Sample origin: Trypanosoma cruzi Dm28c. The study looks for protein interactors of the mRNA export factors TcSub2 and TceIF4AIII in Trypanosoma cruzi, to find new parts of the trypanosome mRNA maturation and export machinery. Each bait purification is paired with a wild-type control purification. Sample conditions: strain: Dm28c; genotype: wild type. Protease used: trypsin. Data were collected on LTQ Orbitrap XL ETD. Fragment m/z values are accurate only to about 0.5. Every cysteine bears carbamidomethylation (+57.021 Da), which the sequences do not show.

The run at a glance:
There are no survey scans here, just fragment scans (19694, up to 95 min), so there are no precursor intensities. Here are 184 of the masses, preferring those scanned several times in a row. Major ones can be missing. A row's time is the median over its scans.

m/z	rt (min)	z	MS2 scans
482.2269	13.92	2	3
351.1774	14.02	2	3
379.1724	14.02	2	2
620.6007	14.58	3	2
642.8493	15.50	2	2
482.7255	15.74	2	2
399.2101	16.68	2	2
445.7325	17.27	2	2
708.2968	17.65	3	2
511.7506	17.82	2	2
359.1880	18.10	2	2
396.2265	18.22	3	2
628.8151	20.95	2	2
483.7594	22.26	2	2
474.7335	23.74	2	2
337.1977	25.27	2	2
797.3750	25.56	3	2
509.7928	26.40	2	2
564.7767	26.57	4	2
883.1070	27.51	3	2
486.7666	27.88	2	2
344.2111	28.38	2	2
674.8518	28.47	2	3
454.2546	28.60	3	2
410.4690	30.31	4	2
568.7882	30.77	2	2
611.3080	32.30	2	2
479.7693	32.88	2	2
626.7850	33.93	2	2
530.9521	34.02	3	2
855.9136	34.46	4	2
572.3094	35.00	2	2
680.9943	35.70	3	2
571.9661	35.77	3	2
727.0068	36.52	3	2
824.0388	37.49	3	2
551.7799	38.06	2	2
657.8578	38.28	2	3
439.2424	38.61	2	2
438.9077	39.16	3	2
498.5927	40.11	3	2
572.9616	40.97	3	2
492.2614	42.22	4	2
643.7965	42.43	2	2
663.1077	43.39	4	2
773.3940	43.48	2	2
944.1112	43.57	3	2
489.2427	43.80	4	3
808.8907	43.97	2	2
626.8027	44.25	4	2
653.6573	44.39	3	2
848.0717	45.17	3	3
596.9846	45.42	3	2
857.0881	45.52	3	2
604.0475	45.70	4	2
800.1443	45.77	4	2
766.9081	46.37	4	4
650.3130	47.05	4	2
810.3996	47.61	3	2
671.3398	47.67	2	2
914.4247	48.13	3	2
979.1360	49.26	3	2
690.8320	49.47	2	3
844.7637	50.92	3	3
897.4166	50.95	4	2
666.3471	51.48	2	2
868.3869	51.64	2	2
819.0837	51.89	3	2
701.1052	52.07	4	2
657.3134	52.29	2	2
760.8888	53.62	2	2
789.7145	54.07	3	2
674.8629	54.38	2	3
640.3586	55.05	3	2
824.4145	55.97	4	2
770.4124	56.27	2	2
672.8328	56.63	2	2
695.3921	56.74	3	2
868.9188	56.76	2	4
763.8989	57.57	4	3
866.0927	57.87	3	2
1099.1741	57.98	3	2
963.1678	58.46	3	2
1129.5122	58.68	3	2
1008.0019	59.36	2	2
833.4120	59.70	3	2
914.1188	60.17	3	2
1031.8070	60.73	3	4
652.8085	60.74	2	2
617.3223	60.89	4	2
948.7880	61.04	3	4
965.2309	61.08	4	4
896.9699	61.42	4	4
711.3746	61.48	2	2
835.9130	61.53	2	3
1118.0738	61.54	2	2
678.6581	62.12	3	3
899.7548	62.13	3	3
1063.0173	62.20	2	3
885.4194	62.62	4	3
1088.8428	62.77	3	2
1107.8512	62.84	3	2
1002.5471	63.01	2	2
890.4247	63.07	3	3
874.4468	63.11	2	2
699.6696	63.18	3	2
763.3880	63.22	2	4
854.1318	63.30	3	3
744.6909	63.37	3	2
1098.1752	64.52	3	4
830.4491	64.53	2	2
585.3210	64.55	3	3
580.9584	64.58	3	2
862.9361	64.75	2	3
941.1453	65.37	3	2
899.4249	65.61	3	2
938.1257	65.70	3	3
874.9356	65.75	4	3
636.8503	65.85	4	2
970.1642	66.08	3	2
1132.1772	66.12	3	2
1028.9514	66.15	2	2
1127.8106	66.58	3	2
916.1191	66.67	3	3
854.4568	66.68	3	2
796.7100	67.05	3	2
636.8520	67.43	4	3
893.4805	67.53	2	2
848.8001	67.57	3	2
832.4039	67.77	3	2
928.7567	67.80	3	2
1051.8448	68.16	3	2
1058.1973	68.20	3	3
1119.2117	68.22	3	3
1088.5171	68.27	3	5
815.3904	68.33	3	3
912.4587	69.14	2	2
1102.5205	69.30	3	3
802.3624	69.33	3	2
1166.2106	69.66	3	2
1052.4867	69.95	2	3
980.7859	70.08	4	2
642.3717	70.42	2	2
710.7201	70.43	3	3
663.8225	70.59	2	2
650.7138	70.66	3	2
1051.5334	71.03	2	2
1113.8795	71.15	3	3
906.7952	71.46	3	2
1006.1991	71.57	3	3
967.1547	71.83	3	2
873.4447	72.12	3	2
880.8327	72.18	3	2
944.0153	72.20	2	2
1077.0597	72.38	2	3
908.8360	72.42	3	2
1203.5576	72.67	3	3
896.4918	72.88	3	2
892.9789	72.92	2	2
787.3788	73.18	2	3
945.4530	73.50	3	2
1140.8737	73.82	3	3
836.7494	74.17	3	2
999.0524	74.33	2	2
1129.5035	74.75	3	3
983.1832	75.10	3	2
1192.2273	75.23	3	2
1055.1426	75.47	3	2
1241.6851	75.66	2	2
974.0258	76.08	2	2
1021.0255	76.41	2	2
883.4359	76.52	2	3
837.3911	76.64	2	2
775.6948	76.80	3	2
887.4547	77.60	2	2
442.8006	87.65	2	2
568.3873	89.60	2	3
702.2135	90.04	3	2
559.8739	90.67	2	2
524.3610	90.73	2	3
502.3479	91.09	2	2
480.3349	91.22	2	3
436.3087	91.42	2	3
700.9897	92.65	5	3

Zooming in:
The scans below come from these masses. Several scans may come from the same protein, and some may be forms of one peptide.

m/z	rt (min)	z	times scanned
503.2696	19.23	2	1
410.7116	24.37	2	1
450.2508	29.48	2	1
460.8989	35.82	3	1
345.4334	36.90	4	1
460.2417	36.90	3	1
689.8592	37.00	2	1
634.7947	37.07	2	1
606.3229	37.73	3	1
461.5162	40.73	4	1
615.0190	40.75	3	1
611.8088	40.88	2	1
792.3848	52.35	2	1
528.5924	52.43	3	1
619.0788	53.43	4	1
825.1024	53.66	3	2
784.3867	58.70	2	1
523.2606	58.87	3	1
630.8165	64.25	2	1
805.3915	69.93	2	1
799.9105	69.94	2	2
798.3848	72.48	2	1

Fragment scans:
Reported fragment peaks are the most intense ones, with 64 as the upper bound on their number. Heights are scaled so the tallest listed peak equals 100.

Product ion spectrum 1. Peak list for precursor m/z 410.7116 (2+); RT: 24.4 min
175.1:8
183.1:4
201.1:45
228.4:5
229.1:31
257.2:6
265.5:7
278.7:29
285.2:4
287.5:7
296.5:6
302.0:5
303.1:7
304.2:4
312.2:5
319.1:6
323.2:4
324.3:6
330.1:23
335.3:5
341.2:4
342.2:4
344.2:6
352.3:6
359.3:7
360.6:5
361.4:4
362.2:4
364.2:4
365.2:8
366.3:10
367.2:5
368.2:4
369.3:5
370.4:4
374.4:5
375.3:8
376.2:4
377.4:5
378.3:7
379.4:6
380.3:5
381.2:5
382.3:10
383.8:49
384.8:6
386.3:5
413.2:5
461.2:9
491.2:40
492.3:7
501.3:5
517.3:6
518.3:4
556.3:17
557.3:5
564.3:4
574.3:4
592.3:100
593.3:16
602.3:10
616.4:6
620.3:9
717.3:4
Candidates:
* DLTTSQR (0.90)
Source protein: Putative heat shock protein 70 (Hsp70) (C4B63_133g58, A0A2V2UPX3)
Fragment ions:
mz,ion
175.1,y1+
303.1,y2+
491.2,y4+
592.3,y5+
229.1,b2+
330.1,b3+
285.2,y2-H2O+
574.3,y5-H2O+
312.2,b3-H2O+
413.2,b4-H2O+
201.1,a2+
492.3,y4+ iso1
593.3,y5+ iso1

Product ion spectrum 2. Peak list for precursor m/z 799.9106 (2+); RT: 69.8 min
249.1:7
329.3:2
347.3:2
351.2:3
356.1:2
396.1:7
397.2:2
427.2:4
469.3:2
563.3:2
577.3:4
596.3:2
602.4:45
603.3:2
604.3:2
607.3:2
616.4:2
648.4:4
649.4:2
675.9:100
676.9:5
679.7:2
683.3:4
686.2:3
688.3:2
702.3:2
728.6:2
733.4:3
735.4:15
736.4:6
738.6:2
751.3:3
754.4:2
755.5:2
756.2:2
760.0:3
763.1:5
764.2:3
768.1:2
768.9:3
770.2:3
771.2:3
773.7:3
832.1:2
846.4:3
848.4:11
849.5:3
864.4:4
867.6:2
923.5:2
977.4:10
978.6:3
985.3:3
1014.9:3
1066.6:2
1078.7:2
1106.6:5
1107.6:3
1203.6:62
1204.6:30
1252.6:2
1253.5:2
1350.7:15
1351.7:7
Candidates:
* TFFPEEISAMVLSK (0.99)
Source protein: a variant or close relative of Putative heat shock protein 70 (Hsp70) (C4B63_133g58, A0A2V2UPX3)
Fragment ions:
mz,ion
347.3,y3+
577.3,y5+
648.4,y6+
735.4,y7+
848.4,y8+
977.4,y9+
1106.6,y10+
1203.6,y11+
602.4,y11++
1350.7,y12+
675.9,y12++
249.1,b2+
396.1,b3+
751.3,b6+
864.4,b7+
1252.6,b11+
329.3,y3-H2O+
733.4,b6-H2O+
846.4,b7-H2O+
397.2,b3+ iso1
649.4,y6+ iso1
736.4,y7+ iso1
849.5,y8+ iso1
978.6,y9+ iso1
1107.6,y10+ iso1
1204.6,y11+ iso1
1351.7,y12+ iso1

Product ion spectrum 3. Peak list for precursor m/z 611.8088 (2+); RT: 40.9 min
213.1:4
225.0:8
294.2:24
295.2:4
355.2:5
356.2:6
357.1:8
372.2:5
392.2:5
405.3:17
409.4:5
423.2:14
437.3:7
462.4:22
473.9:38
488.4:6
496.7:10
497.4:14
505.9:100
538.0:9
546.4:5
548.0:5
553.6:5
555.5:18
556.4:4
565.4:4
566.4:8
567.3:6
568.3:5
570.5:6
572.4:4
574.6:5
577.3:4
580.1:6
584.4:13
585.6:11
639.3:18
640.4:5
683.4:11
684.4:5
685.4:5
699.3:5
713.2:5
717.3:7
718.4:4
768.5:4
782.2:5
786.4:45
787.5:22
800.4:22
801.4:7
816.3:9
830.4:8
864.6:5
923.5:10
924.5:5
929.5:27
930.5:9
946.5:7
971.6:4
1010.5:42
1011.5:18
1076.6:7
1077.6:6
Candidates:
* LVSHFTDEFK (0.99)
Source protein: Putative heat shock protein 70 (Hsp70) (C4B63_133g58, A0A2V2UPX3)
Fragment ions:
mz,ion
294.2,y2+
423.2,y3+
639.3,y5+
786.4,y6+
923.5,y7+
462.4,y7++
1010.5,y8+
505.9,y8++
555.5,y9++
213.1,b2+
437.3,b4+
584.4,b5+
685.4,b6+
800.4,b7+
929.5,b8+
1076.6,b9+
405.3,y3-H2O+
566.4,b5-H2O+
409.4,a4+
640.4,y5+ iso1
787.5,y6+ iso1
801.4,b7+ iso1
924.5,y7+ iso1
930.5,b8+ iso1
1011.5,y8+ iso1
1077.6,b9+ iso1

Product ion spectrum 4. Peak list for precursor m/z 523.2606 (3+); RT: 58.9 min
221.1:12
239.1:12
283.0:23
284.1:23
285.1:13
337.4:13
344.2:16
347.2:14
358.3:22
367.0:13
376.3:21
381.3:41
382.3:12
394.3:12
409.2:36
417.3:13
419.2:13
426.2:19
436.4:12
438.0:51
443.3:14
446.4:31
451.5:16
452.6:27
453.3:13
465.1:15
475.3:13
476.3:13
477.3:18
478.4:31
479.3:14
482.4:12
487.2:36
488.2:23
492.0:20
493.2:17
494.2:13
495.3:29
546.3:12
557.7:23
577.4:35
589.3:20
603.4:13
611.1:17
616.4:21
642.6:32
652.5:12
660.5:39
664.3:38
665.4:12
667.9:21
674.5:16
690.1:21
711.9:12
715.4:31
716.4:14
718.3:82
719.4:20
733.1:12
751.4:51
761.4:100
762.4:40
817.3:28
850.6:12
Candidates:
* TFNPEEVSSMVLSK (0.99)
Source protein: Putative heat shock protein 70 (Hsp70) (C4B63_133g58, A0A2V2UPX3)
Fragment ions:
mz,ion
347.2,y3+
446.4,y4+
577.4,y5+
664.3,y6+
751.4,y7+
376.3,y7++
603.4,y11++
660.5,y12++
589.3,b5+
718.3,b6+
817.3,b7+
409.2,b7++
452.6,b8++
667.9,b12++
487.2,b9-H2O++
221.1,a2+
665.4,y6+ iso1
719.4,b6+ iso1

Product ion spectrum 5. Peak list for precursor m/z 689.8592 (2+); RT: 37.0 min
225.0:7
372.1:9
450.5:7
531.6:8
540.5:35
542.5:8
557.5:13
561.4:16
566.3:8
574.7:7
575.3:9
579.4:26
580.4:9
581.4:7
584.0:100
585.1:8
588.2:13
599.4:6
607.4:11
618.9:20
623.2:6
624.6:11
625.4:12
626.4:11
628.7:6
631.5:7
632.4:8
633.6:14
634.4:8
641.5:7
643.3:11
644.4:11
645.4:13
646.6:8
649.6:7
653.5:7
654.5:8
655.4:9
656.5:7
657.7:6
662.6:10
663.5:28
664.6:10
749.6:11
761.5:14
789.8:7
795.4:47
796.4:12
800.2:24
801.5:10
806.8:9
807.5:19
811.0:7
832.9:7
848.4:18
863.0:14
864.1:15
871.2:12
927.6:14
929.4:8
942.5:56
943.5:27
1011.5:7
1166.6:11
Against scan 3, this peptide measures about 156.10 Da heavier. The peaks in common include scan 3's b8+. Shifted by that mass, divided by the ion's charge: scan 3's y2+ to 450.5 (y3+ here), y3+ to 579.4 (y4+ here), y5+ to 795.4 (y6+ here), y6+ to 942.5 (y7+ here), y7++ to 540.5 (y8++ here).
Candidates:
* LVSHFTDEFKR (0.99)
Source protein: Putative heat shock protein 70 (Hsp70) (C4B63_133g58, A0A2V2UPX3)
Fragment ions:
mz,ion
450.5,y3+
579.4,y4+
795.4,y6+
942.5,y7+
540.5,y8++
1166.6,y9+
584.0,y9++
929.4,b8+
561.4,y4-H2O+
566.3,b5-H2O+
580.4,y4+ iso1
796.4,y6+ iso1
943.5,y7+ iso1

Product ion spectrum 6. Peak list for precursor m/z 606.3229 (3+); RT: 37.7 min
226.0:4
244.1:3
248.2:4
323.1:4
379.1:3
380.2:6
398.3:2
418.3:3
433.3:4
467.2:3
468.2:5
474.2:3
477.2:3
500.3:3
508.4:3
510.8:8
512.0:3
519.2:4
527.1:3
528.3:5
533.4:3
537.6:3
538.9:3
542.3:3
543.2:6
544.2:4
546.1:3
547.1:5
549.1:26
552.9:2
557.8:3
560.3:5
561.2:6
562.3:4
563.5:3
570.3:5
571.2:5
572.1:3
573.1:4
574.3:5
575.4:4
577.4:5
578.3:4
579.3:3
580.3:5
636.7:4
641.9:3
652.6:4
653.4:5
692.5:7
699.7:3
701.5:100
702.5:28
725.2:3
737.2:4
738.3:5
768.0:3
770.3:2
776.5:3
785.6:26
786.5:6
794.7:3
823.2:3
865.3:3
Candidates:
* GDDKPVIQVQFRGETK (0.99)
Source protein: Putative heat shock protein 70 (Hsp70) (C4B63_133g58, A0A2V2UPX3)
Fragment ions:
mz,ion
248.2,y2+
701.5,y12++
510.8,y13+++
549.1,y14+++
785.6,b14++

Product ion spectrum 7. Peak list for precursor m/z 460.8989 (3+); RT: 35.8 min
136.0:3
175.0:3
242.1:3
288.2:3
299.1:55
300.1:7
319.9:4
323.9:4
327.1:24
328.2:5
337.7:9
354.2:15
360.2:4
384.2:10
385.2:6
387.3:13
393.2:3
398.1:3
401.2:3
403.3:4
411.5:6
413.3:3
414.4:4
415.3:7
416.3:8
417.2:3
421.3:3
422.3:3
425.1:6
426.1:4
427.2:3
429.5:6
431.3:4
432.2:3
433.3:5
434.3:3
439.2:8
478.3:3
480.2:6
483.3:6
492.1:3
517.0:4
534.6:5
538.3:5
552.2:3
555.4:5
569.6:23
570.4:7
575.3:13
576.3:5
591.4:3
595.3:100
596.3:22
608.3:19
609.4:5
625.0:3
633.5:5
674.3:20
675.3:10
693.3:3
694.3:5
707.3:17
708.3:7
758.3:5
Candidates:
* KFSDPVVQSDMK (0.99)
Source protein: Putative heat shock protein 70 (Hsp70) (C4B63_133g58, A0A2V2UPX3)
Fragment ions:
mz,ion
393.2,y3+
480.2,y4+
608.3,y5+
707.3,y6+
354.2,y6++
478.3,b4+
575.3,b5+
674.3,b6+
337.7,b6++
387.3,b7++
576.3,b5+ iso1
609.4,y5+ iso1
675.3,b6+ iso1
708.3,y6+ iso1

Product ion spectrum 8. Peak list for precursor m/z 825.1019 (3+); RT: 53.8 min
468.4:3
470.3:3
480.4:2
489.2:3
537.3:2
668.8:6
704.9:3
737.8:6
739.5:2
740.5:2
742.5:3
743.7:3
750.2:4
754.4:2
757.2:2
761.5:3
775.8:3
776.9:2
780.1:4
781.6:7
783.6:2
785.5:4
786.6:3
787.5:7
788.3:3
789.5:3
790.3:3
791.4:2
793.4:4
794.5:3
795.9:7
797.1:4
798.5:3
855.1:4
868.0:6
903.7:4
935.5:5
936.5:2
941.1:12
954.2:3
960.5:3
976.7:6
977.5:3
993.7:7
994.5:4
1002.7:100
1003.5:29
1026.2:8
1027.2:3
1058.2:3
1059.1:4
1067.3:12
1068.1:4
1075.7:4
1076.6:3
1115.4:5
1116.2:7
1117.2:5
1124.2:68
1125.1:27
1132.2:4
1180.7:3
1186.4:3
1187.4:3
Candidates:
* IINEPTAAAIAYGLDKVEDGKER (0.99)
Source protein: Putative heat shock protein 70 (Hsp70) (C4B63_133g58, A0A2V2UPX3)
Fragment ions:
mz,ion
489.2,y4+
960.5,y8+
1075.7,y9+
1002.7,y19++
1067.3,y20++
1124.2,y21++
470.3,b4+
739.5,b7+
994.5,b10+

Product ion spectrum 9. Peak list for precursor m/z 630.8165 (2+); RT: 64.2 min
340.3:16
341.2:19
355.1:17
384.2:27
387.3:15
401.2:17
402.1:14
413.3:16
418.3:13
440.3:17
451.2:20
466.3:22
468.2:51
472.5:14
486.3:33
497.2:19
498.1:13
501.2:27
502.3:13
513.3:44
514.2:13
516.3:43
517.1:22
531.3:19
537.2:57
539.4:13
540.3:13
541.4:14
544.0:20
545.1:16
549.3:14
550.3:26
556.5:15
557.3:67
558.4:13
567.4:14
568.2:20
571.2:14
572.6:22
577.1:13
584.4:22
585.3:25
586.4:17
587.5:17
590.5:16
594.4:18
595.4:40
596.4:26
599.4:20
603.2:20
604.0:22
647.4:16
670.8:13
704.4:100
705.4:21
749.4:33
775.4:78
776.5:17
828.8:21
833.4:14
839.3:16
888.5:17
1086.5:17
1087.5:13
Candidates:
* DAGT[Formyl]IAGMEVLR (0.55)
* [Formyl]-DAGTIAGMEVLR (0.25)
* other (0.20)
Source protein: Putative heat shock protein 70 (Hsp70) (C4B63_133g58, A0A2V2UPX3), if the peptide is right
Fragment ions for the first candidate:
mz,ion
387.3,y3+
516.3,y4+
647.4,y5+
704.4,y6+
775.4,y7+
888.5,y8+
486.3,b5+
557.3,b6+
1086.5,b11+
355.1,b4-H2O+
468.2,b5-H2O+
558.4,b6+ iso1
705.4,y6+ iso1
776.5,y7+ iso1
1087.5,b11+ iso1

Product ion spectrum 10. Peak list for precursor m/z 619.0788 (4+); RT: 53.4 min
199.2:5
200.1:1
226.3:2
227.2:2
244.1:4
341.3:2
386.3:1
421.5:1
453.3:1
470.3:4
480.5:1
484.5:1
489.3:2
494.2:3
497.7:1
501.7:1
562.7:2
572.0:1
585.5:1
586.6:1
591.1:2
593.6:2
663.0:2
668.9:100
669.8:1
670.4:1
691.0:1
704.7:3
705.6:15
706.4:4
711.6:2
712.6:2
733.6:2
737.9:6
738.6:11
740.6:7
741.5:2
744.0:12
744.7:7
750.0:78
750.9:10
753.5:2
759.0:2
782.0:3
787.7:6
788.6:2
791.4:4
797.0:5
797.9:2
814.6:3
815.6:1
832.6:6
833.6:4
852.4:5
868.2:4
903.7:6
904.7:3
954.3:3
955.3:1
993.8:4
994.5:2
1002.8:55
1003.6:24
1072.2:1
Candidates:
* IINEPTAAAIAYGLDKVEDGKER (0.99)
Source protein: Putative heat shock protein 70 (Hsp70) (C4B63_133g58, A0A2V2UPX3)
Fragment ions:
mz,ion
704.7,y12++
740.6,y13++
797.0,y14++
868.2,y16++
903.7,y17++
954.3,y18++
1002.8,y19++
668.9,y19+++
750.0,y21+++
227.2,b2+
470.3,b4+
744.0,y21-H2O+++
199.2,a2+

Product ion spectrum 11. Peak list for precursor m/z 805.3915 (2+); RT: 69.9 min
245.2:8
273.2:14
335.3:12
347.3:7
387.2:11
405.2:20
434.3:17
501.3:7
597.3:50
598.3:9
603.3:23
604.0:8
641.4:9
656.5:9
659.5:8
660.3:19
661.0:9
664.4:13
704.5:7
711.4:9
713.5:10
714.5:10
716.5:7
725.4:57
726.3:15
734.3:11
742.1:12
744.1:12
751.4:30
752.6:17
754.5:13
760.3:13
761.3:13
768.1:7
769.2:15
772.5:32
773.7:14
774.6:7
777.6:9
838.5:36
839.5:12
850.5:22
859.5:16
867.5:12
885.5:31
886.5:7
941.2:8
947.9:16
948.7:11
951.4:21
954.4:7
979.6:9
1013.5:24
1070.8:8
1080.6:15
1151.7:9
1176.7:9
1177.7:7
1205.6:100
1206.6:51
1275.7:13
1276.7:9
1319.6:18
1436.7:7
Against scan 4, this peptide measures about 42.01 Da heavier. Shared peaks include that scan's y3+, y6+, y7+ and y12++. Moved by the same mass: scan 4's b6+ to 760.3, b7+ to 859.5.
Candidates:
* [Acetyl]-TFNPEEVSSMVLSK (0.65)
* other (0.35)
Source protein: Putative heat shock protein 70 (Hsp70) (C4B63_133g58, A0A2V2UPX3), if the peptide is right
Fragment ions:
mz,ion
347.3,y3+
664.4,y6+
751.4,y7+
850.5,y8+
979.6,y9+
1205.6,y11+
1319.6,y12+
660.3,y12++
405.2,b3+
760.3,b6+
859.5,b7+
273.2,b2-H2O+
387.2,b3-H2O+
603.3,a5+
734.3,y7-NH3+ or y13++
752.6,y7+ iso1
1206.6,y11+ iso1

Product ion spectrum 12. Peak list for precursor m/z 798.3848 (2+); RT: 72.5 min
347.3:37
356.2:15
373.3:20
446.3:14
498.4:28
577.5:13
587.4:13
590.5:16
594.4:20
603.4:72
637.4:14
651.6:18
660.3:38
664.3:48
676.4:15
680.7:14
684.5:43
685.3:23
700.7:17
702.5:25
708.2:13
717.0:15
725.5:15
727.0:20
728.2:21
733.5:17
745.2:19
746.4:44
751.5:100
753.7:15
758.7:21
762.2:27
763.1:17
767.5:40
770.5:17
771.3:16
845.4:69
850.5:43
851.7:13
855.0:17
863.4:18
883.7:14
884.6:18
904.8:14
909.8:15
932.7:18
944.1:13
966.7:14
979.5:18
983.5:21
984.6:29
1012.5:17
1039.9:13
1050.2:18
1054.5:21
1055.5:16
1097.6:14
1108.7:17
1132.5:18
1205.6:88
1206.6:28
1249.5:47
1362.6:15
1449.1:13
Candidates:
* T[Formyl]FNPEEVSSMVLSK (0.45)
* [Formyl]-TFNPEEVSSMVLSK (0.40)
* other (0.15)
Source protein: Putative heat shock protein 70 (Hsp70) (C4B63_133g58, A0A2V2UPX3)
Fragment ions for the first candidate:
mz,ion
347.3,y3+
446.3,y4+
577.5,y5+
664.3,y6+
751.5,y7+
850.5,y8+
979.5,y9+
1108.7,y10+
1205.6,y11+
603.4,y11++
660.3,y12++
746.4,b6+
845.4,b7+
1249.5,b11+
1362.6,b12+
373.3,b3-H2O+
1132.5,b10-H2O+
851.7,y8+ iso1
1206.6,y11+ iso1

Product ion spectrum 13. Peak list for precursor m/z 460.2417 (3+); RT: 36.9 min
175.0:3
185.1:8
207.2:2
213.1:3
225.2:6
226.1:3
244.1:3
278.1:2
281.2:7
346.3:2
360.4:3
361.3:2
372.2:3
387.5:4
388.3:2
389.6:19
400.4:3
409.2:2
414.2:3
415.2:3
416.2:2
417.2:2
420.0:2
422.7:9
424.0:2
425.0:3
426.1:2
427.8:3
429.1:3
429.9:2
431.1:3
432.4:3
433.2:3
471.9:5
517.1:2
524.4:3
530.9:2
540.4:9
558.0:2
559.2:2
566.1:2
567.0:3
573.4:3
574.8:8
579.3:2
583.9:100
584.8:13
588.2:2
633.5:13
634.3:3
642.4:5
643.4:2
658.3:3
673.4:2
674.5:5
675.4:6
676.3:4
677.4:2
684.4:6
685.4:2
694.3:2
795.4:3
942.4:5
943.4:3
Same neutral mass as scan 5, at another charge and at about the same time. Shared peaks include scan 5's y4+, y6+, y7+, y8++ and y9++.
Candidates:
* LVSHFTDEFKR (0.99)
Source protein: Putative heat shock protein 70 (Hsp70) (C4B63_133g58, A0A2V2UPX3)
Fragment ions:
mz,ion
175.0,y1+
579.3,y4+
694.3,y5+
795.4,y6+
942.4,y7+
540.4,y8++
583.9,y9++
633.5,y10++
422.7,y10+++
213.1,b2+
574.8,y9-H2O++
185.1,a2+
943.4,y7+ iso1

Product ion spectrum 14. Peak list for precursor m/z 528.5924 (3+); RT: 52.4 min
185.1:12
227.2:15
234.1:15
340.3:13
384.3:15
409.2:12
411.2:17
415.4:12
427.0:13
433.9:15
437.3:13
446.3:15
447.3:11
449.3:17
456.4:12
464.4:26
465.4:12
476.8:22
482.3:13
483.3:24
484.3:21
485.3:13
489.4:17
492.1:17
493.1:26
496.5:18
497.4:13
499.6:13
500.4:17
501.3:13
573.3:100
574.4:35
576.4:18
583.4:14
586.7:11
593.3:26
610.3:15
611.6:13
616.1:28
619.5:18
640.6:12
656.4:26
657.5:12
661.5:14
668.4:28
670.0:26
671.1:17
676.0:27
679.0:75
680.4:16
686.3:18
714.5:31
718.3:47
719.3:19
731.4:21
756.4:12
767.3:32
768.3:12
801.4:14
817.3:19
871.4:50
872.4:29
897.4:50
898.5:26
Relative to scan 4, the neutral mass is about 16.00 Da heavier. Recurring here: that scan's b6+, b7+, b7++ and y4+. Moved by the same mass, divided by the ion's charge: scan 4's b12++ to 676.0, y5+ to 593.3, y6+ to 680.4, y7+ to 767.3, y7++ to 384.3.
Candidates:
* TFNPEEVSSM[Oxidation]VLSK (0.99)
Source protein: Putative heat shock protein 70 (Hsp70) (C4B63_133g58, A0A2V2UPX3)
Fragment ions:
mz,ion
234.1,y2+
446.3,y4+
593.3,y5+
680.4,y6+
767.3,y7+
384.3,y7++
433.9,y8++
668.4,y12++
718.3,b6+
817.3,b7+
409.2,b7++
496.5,b9++
619.5,b11++
676.0,b12++
768.3,y7+ iso1

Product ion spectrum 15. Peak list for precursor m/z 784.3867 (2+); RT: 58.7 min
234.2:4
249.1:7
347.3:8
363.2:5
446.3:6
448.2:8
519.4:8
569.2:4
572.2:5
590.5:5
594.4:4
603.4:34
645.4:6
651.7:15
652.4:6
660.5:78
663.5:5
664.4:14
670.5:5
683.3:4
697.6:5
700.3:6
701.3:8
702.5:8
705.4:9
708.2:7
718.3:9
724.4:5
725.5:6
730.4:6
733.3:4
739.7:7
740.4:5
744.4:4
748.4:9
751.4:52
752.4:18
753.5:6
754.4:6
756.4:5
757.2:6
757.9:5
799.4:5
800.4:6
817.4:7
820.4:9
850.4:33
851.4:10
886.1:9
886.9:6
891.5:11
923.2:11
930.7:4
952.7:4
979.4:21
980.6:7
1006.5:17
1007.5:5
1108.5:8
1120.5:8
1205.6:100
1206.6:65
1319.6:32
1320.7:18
Same neutral mass as scan 4, in a different charge state and at about the same time. The peaks in common include scan 4's b6+, b7+, y3+, y4+, y6+, y7+, y11++ and y12++.
Candidates:
* TFNPEEVSSMVLSK (0.99)
Source protein: Putative heat shock protein 70 (Hsp70) (C4B63_133g58, A0A2V2UPX3)
Fragment ions:
mz,ion
234.2,y2+
347.3,y3+
446.3,y4+
664.4,y6+
751.4,y7+
850.4,y8+
979.4,y9+
1108.5,y10+
1205.6,y11+
603.4,y11++
1319.6,y12+
660.5,y12++
249.1,b2+
363.2,b3+
718.3,b6+
817.4,b7+
733.3,y7-H2O+
572.2,b5-NH3+
700.3,b6-H2O+
701.3,b6-NH3+
799.4,b7-H2O+
800.4,b7-NH3+
752.4,y7+ iso1
851.4,y8+ iso1
980.6,y9+ iso1
1206.6,y11+ iso1
1320.7,y12+ iso1

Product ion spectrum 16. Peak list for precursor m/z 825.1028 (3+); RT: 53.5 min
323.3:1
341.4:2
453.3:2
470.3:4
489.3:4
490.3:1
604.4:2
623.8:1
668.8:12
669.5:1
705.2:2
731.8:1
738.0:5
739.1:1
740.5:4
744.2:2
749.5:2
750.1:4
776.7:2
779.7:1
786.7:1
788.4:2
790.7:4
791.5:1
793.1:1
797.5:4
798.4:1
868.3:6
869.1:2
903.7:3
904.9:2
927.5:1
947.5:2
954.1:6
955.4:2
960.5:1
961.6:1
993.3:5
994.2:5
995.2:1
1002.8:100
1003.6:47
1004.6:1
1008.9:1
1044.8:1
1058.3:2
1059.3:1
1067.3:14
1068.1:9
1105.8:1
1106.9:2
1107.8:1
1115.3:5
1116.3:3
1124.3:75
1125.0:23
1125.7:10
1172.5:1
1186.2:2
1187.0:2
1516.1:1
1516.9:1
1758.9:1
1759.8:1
The same neutral mass as scan 10, at another charge and at about the same time. The peaks in common include that scan's b4+, y13++, y16++, y17++, y18++, y19++, y19+++ and y21+++.
Candidates:
* IINEPTAAAIAYGLDKVEDGKER (0.99)
Source protein: Putative heat shock protein 70 (Hsp70) (C4B63_133g58, A0A2V2UPX3)
Fragment ions:
mz,ion
489.3,y4+
604.4,y5+
740.5,y13++
868.3,y16++
903.7,y17++
954.1,y18++
1002.8,y19++
668.8,y19+++
1067.3,y20++
1124.3,y21++
750.1,y21+++
341.4,b3+
470.3,b4+
993.3,b19++
1115.3,y21-H2O++
490.3,y4+ iso1

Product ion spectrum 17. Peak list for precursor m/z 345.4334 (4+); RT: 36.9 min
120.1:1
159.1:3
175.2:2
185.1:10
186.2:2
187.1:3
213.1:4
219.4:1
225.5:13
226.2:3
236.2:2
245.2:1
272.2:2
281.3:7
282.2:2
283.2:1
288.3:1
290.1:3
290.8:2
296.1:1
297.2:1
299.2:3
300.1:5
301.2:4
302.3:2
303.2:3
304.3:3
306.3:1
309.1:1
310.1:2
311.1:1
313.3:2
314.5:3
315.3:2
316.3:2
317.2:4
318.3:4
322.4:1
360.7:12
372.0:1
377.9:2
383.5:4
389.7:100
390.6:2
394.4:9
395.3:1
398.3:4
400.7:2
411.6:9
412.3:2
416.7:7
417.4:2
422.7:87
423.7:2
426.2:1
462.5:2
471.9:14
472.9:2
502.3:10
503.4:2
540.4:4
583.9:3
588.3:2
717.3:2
Same neutral mass as scan 13, in a different charge state and at about the same time. The peaks in common include scan 13's b2+, y1+, y8++, y9++ and y10+++.
Candidates:
* LVSHFTDEFKR (0.99)
Source protein: Putative heat shock protein 70 (Hsp70) (C4B63_133g58, A0A2V2UPX3)
Fragment ions:
mz,ion
175.2,y1+
303.2,y2+
225.5,y3++
398.3,y6++
471.9,y7++
540.4,y8++
360.7,y8+++
583.9,y9++
389.7,y9+++
422.7,y10+++
213.1,b2+
300.1,b3+
185.1,a2+

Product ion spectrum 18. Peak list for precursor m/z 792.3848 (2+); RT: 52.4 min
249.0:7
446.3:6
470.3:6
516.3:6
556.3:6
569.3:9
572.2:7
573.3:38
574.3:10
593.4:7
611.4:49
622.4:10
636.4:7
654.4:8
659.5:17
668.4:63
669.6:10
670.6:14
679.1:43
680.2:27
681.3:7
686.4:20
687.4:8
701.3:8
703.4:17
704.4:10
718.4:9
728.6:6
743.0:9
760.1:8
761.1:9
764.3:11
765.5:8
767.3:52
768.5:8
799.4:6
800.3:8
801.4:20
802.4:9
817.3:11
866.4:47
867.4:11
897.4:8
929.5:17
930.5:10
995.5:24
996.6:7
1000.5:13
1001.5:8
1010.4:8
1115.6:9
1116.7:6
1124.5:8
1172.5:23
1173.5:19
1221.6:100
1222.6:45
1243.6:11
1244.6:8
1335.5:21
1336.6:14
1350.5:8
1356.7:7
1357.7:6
The same neutral mass as scan 14, in a different charge state and at about the same time. Shared peaks include that scan's b7+, y4+, y5+, y7+ and y12++.
Candidates:
* TFNPEEVSSM[Oxidation]VLSK (0.99)
Source protein: Putative heat shock protein 70 (Hsp70) (C4B63_133g58, A0A2V2UPX3)
Fragment ions:
mz,ion
446.3,y4+
593.4,y5+
767.3,y7+
866.4,y8+
995.5,y9+
1124.5,y10+
1221.6,y11+
611.4,y11++
1335.5,y12+
668.4,y12++
249.0,b2+
817.3,b7+
1350.5,b12+
659.5,y12-H2O++
572.2,b5-NH3+
701.3,b6-NH3+
799.4,b7-H2O+
800.3,b7-NH3+
768.5,y7+ iso1
867.4,y8+ iso1
996.6,y9+ iso1
1222.6,y11+ iso1
1336.6,y12+ iso1

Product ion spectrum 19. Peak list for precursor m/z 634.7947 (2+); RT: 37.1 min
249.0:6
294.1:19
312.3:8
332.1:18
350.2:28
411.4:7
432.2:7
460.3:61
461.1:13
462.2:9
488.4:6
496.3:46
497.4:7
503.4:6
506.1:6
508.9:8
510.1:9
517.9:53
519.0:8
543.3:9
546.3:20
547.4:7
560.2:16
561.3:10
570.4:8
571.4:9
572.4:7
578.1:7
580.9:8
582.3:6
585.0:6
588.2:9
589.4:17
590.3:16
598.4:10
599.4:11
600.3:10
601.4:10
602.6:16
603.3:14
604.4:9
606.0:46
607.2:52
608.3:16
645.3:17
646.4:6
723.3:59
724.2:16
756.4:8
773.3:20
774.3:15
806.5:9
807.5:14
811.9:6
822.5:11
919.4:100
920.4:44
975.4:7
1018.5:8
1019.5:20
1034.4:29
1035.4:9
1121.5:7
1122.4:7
Candidates:
* FSDPVVQSDM[Oxidation]K (0.99)
Source protein: Putative heat shock protein 70 (Hsp70) (C4B63_133g58, A0A2V2UPX3)
Fragment ions:
mz,ion
294.1,y2+
496.3,y4+
723.3,y6+
822.5,y7+
919.4,y8+
460.3,y8++
1034.4,y9+
517.9,y9++
1121.5,y10+
350.2,b3+
546.3,b5+
645.3,b6+
773.3,b7+
975.4,b9+
1122.4,b10+
607.2,y5-NH3+
332.1,b3-H2O+
756.4,b7-NH3+
497.4,y4+ iso1
547.4,b5+ iso1
608.3,y5-NH3+ iso1
646.4,b6+ iso1
724.2,y6+ iso1
920.4,y8+ iso1
1035.4,y9+ iso1

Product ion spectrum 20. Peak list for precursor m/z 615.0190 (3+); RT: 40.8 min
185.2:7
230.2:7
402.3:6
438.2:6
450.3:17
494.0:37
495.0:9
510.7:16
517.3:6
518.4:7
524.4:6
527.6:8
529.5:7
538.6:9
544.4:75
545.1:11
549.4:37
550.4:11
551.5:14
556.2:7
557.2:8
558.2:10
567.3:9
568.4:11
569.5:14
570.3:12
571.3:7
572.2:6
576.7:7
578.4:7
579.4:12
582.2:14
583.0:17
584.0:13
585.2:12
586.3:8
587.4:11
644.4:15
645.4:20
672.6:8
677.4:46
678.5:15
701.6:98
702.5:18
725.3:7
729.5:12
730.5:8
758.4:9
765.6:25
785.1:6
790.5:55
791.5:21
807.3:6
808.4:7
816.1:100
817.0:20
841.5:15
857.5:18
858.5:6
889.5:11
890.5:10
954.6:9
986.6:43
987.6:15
Candidates:
* VITKGDDKPVIQVQFR (0.99)
Source protein: Putative heat shock protein 70 (Hsp70) (C4B63_133g58, A0A2V2UPX3)
Fragment ions:
mz,ion
450.3,y3+
549.4,y4+
677.4,y5+
790.5,y6+
889.5,y7+
986.6,y8+
494.0,y8++
558.2,y9++
701.6,y12++
765.6,y13++
816.1,y14++
544.4,y14+++
582.2,y15+++
729.5,b7+
857.5,b8+
954.6,b9+
527.6,b10++
518.4,b10-H2O++
185.2,a2+
550.4,y4+ iso1
678.5,y5+ iso1
791.5,y6+ iso1
858.5,b8+ iso1
987.6,y8+ iso1

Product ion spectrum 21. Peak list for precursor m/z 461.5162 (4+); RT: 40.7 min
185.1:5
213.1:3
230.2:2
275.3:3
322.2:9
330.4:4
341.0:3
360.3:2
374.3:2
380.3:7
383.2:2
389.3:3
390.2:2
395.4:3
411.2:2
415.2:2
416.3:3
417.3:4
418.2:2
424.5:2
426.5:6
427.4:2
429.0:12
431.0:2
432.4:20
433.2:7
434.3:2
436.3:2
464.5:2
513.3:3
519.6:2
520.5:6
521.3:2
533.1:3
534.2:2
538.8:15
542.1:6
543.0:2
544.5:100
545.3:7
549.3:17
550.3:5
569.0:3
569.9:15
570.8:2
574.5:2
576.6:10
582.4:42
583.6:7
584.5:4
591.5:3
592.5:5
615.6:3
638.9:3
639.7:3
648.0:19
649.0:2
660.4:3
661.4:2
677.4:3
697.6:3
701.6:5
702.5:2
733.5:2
The same neutral mass as scan 20, at another charge and at about the same time. Shared peaks include that scan's y4+, y5+, y14+++ and y15+++.
Candidates:
* VITKGDDKPVIQVQFR (0.99)
Source protein: Putative heat shock protein 70 (Hsp70) (C4B63_133g58, A0A2V2UPX3)
Fragment ions:
mz,ion
322.2,y2+
549.3,y4+
677.4,y5+
544.5,y14+++
582.4,y15+++
213.1,b2+
429.0,b8++
648.0,b12++
432.4,b12+++ or y3-H2O+
550.3,y4+ iso1

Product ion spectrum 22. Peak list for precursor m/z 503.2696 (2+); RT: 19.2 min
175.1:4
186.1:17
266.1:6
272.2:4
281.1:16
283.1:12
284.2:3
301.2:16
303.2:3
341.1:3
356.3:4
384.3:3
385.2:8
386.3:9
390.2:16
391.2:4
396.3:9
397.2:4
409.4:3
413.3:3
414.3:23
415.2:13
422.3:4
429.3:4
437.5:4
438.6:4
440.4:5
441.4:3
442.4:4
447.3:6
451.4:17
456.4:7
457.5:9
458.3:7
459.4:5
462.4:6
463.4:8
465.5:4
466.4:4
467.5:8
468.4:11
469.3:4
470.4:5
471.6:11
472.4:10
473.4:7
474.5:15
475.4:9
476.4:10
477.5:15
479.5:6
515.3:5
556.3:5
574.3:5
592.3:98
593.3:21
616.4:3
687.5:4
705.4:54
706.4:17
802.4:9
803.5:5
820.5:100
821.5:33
Compared with scan 1, this peptide measures about 185.12 Da heavier. Shared peaks include scan 1's y1+, y2+ and y5+. Moved by the same mass: that scan's b2+ to 414.3 (b4+ here), b3+ to 515.3 (b5+ here).
Candidates:
* GKDLTTSQR (0.99)
Source protein: Putative heat shock protein 70 (Hsp70) (C4B63_133g58, A0A2V2UPX3)
Fragment ions:
mz,ion
175.1,y1+
303.2,y2+
390.2,y3+
592.3,y5+
705.4,y6+
820.5,y7+
186.1,b2+
301.2,b3+
414.3,b4+
515.3,b5+
616.4,b6+
574.3,y5-H2O+
687.5,y6-H2O+
802.4,y7-H2O+
283.1,b3-H2O+
396.3,b4-H2O+
386.3,a4+
391.2,y3+ iso1
593.3,y5+ iso1
706.4,y6+ iso1
821.5,y7+ iso1

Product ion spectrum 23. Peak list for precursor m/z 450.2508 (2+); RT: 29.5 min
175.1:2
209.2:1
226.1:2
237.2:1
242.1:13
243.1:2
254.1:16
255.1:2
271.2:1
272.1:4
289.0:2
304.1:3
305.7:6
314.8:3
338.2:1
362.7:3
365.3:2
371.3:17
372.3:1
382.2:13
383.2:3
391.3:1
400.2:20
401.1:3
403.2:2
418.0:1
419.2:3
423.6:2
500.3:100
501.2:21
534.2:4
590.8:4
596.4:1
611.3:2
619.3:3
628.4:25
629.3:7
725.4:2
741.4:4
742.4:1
Candidates:
* GTLQPVER (0.99)
Source protein: Putative heat shock protein 70 (Hsp70) (C4B63_133g58, A0A2V2UPX3)
Fragment ions:
mz,ion
304.1,y2+
403.2,y3+
500.3,y4+
628.4,y5+
314.8,y5++
741.4,y6+
371.3,y6++
272.1,b3+
400.2,b4+
305.7,y5-H2O++
254.1,b3-H2O+
382.2,b4-H2O+
242.1,y4-H2O++ or y4-NH3++
401.1,b4+ iso1
501.2,y4+ iso1
629.3,y5+ iso1
742.4,y6+ iso1

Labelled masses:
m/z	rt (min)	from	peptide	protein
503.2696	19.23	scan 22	GKDLTTSQR	Putative heat shock protein 70 (Hsp70) (A0A2V2UPX3)
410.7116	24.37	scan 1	DLTTSQR	Putative heat shock protein 70 (Hsp70) (A0A2V2UPX3)
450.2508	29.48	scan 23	GTLQPVER	Putative heat shock protein 70 (Hsp70) (A0A2V2UPX3)
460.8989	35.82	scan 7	KFSDPVVQSDMK	Putative heat shock protein 70 (Hsp70) (A0A2V2UPX3)
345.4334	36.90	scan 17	LVSHFTDEFKR	Putative heat shock protein 70 (Hsp70) (A0A2V2UPX3)
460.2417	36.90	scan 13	LVSHFTDEFKR	Putative heat shock protein 70 (Hsp70) (A0A2V2UPX3)
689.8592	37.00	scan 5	LVSHFTDEFKR	Putative heat shock protein 70 (Hsp70) (A0A2V2UPX3)
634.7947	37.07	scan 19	FSDPVVQSDM[Oxidation]K	Putative heat shock protein 70 (Hsp70) (A0A2V2UPX3)
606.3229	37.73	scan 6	GDDKPVIQVQFRGETK	Putative heat shock protein 70 (Hsp70) (A0A2V2UPX3)
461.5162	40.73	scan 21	VITKGDDKPVIQVQFR	Putative heat shock protein 70 (Hsp70) (A0A2V2UPX3)
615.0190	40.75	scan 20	VITKGDDKPVIQVQFR	Putative heat shock protein 70 (Hsp70) (A0A2V2UPX3)
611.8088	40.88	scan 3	LVSHFTDEFK	Putative heat shock protein 70 (Hsp70) (A0A2V2UPX3)
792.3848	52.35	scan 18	TFNPEEVSSM[Oxidation]VLSK	Putative heat shock protein 70 (Hsp70) (A0A2V2UPX3)
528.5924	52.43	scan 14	TFNPEEVSSM[Oxidation]VLSK	Putative heat shock protein 70 (Hsp70) (A0A2V2UPX3)
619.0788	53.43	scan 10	IINEPTAAAIAYGLDKVEDGKER	Putative heat shock protein 70 (Hsp70) (A0A2V2UPX3)
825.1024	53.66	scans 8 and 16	IINEPTAAAIAYGLDKVEDGKER	Putative heat shock protein 70 (Hsp70) (A0A2V2UPX3)
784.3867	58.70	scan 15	TFNPEEVSSMVLSK	Putative heat shock protein 70 (Hsp70) (A0A2V2UPX3)
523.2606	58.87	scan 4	TFNPEEVSSMVLSK	Putative heat shock protein 70 (Hsp70) (A0A2V2UPX3)
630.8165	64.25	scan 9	DAGT[Formyl]IAGMEVLR (uncertain)	Putative heat shock protein 70 (Hsp70) (A0A2V2UPX3), if the peptide is right
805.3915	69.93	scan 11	[Acetyl]-TFNPEEVSSMVLSK (uncertain)	Putative heat shock protein 70 (Hsp70) (A0A2V2UPX3), if the peptide is right
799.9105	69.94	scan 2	TFFPEEISAMVLSK	a variant or close relative of Putative heat shock protein 70 (Hsp70) (A0A2V2UPX3)
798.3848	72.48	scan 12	T[Formyl]FNPEEVSSMVLSK (site uncertain)	Putative heat shock protein 70 (Hsp70) (A0A2V2UPX3)

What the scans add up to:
- Scans 1, 2, 3, 4, 5, 6, 7, 8, 10, 12, 13, 14, 15, 16, 17, 18, 19, 20, 21, 22 and 23: 12 peptides of Putative heat shock protein 70 (Hsp70) (C4B63_133g58, A0A2V2UPX3) or of its close relatives. Scans 9 and 11 may belong here too.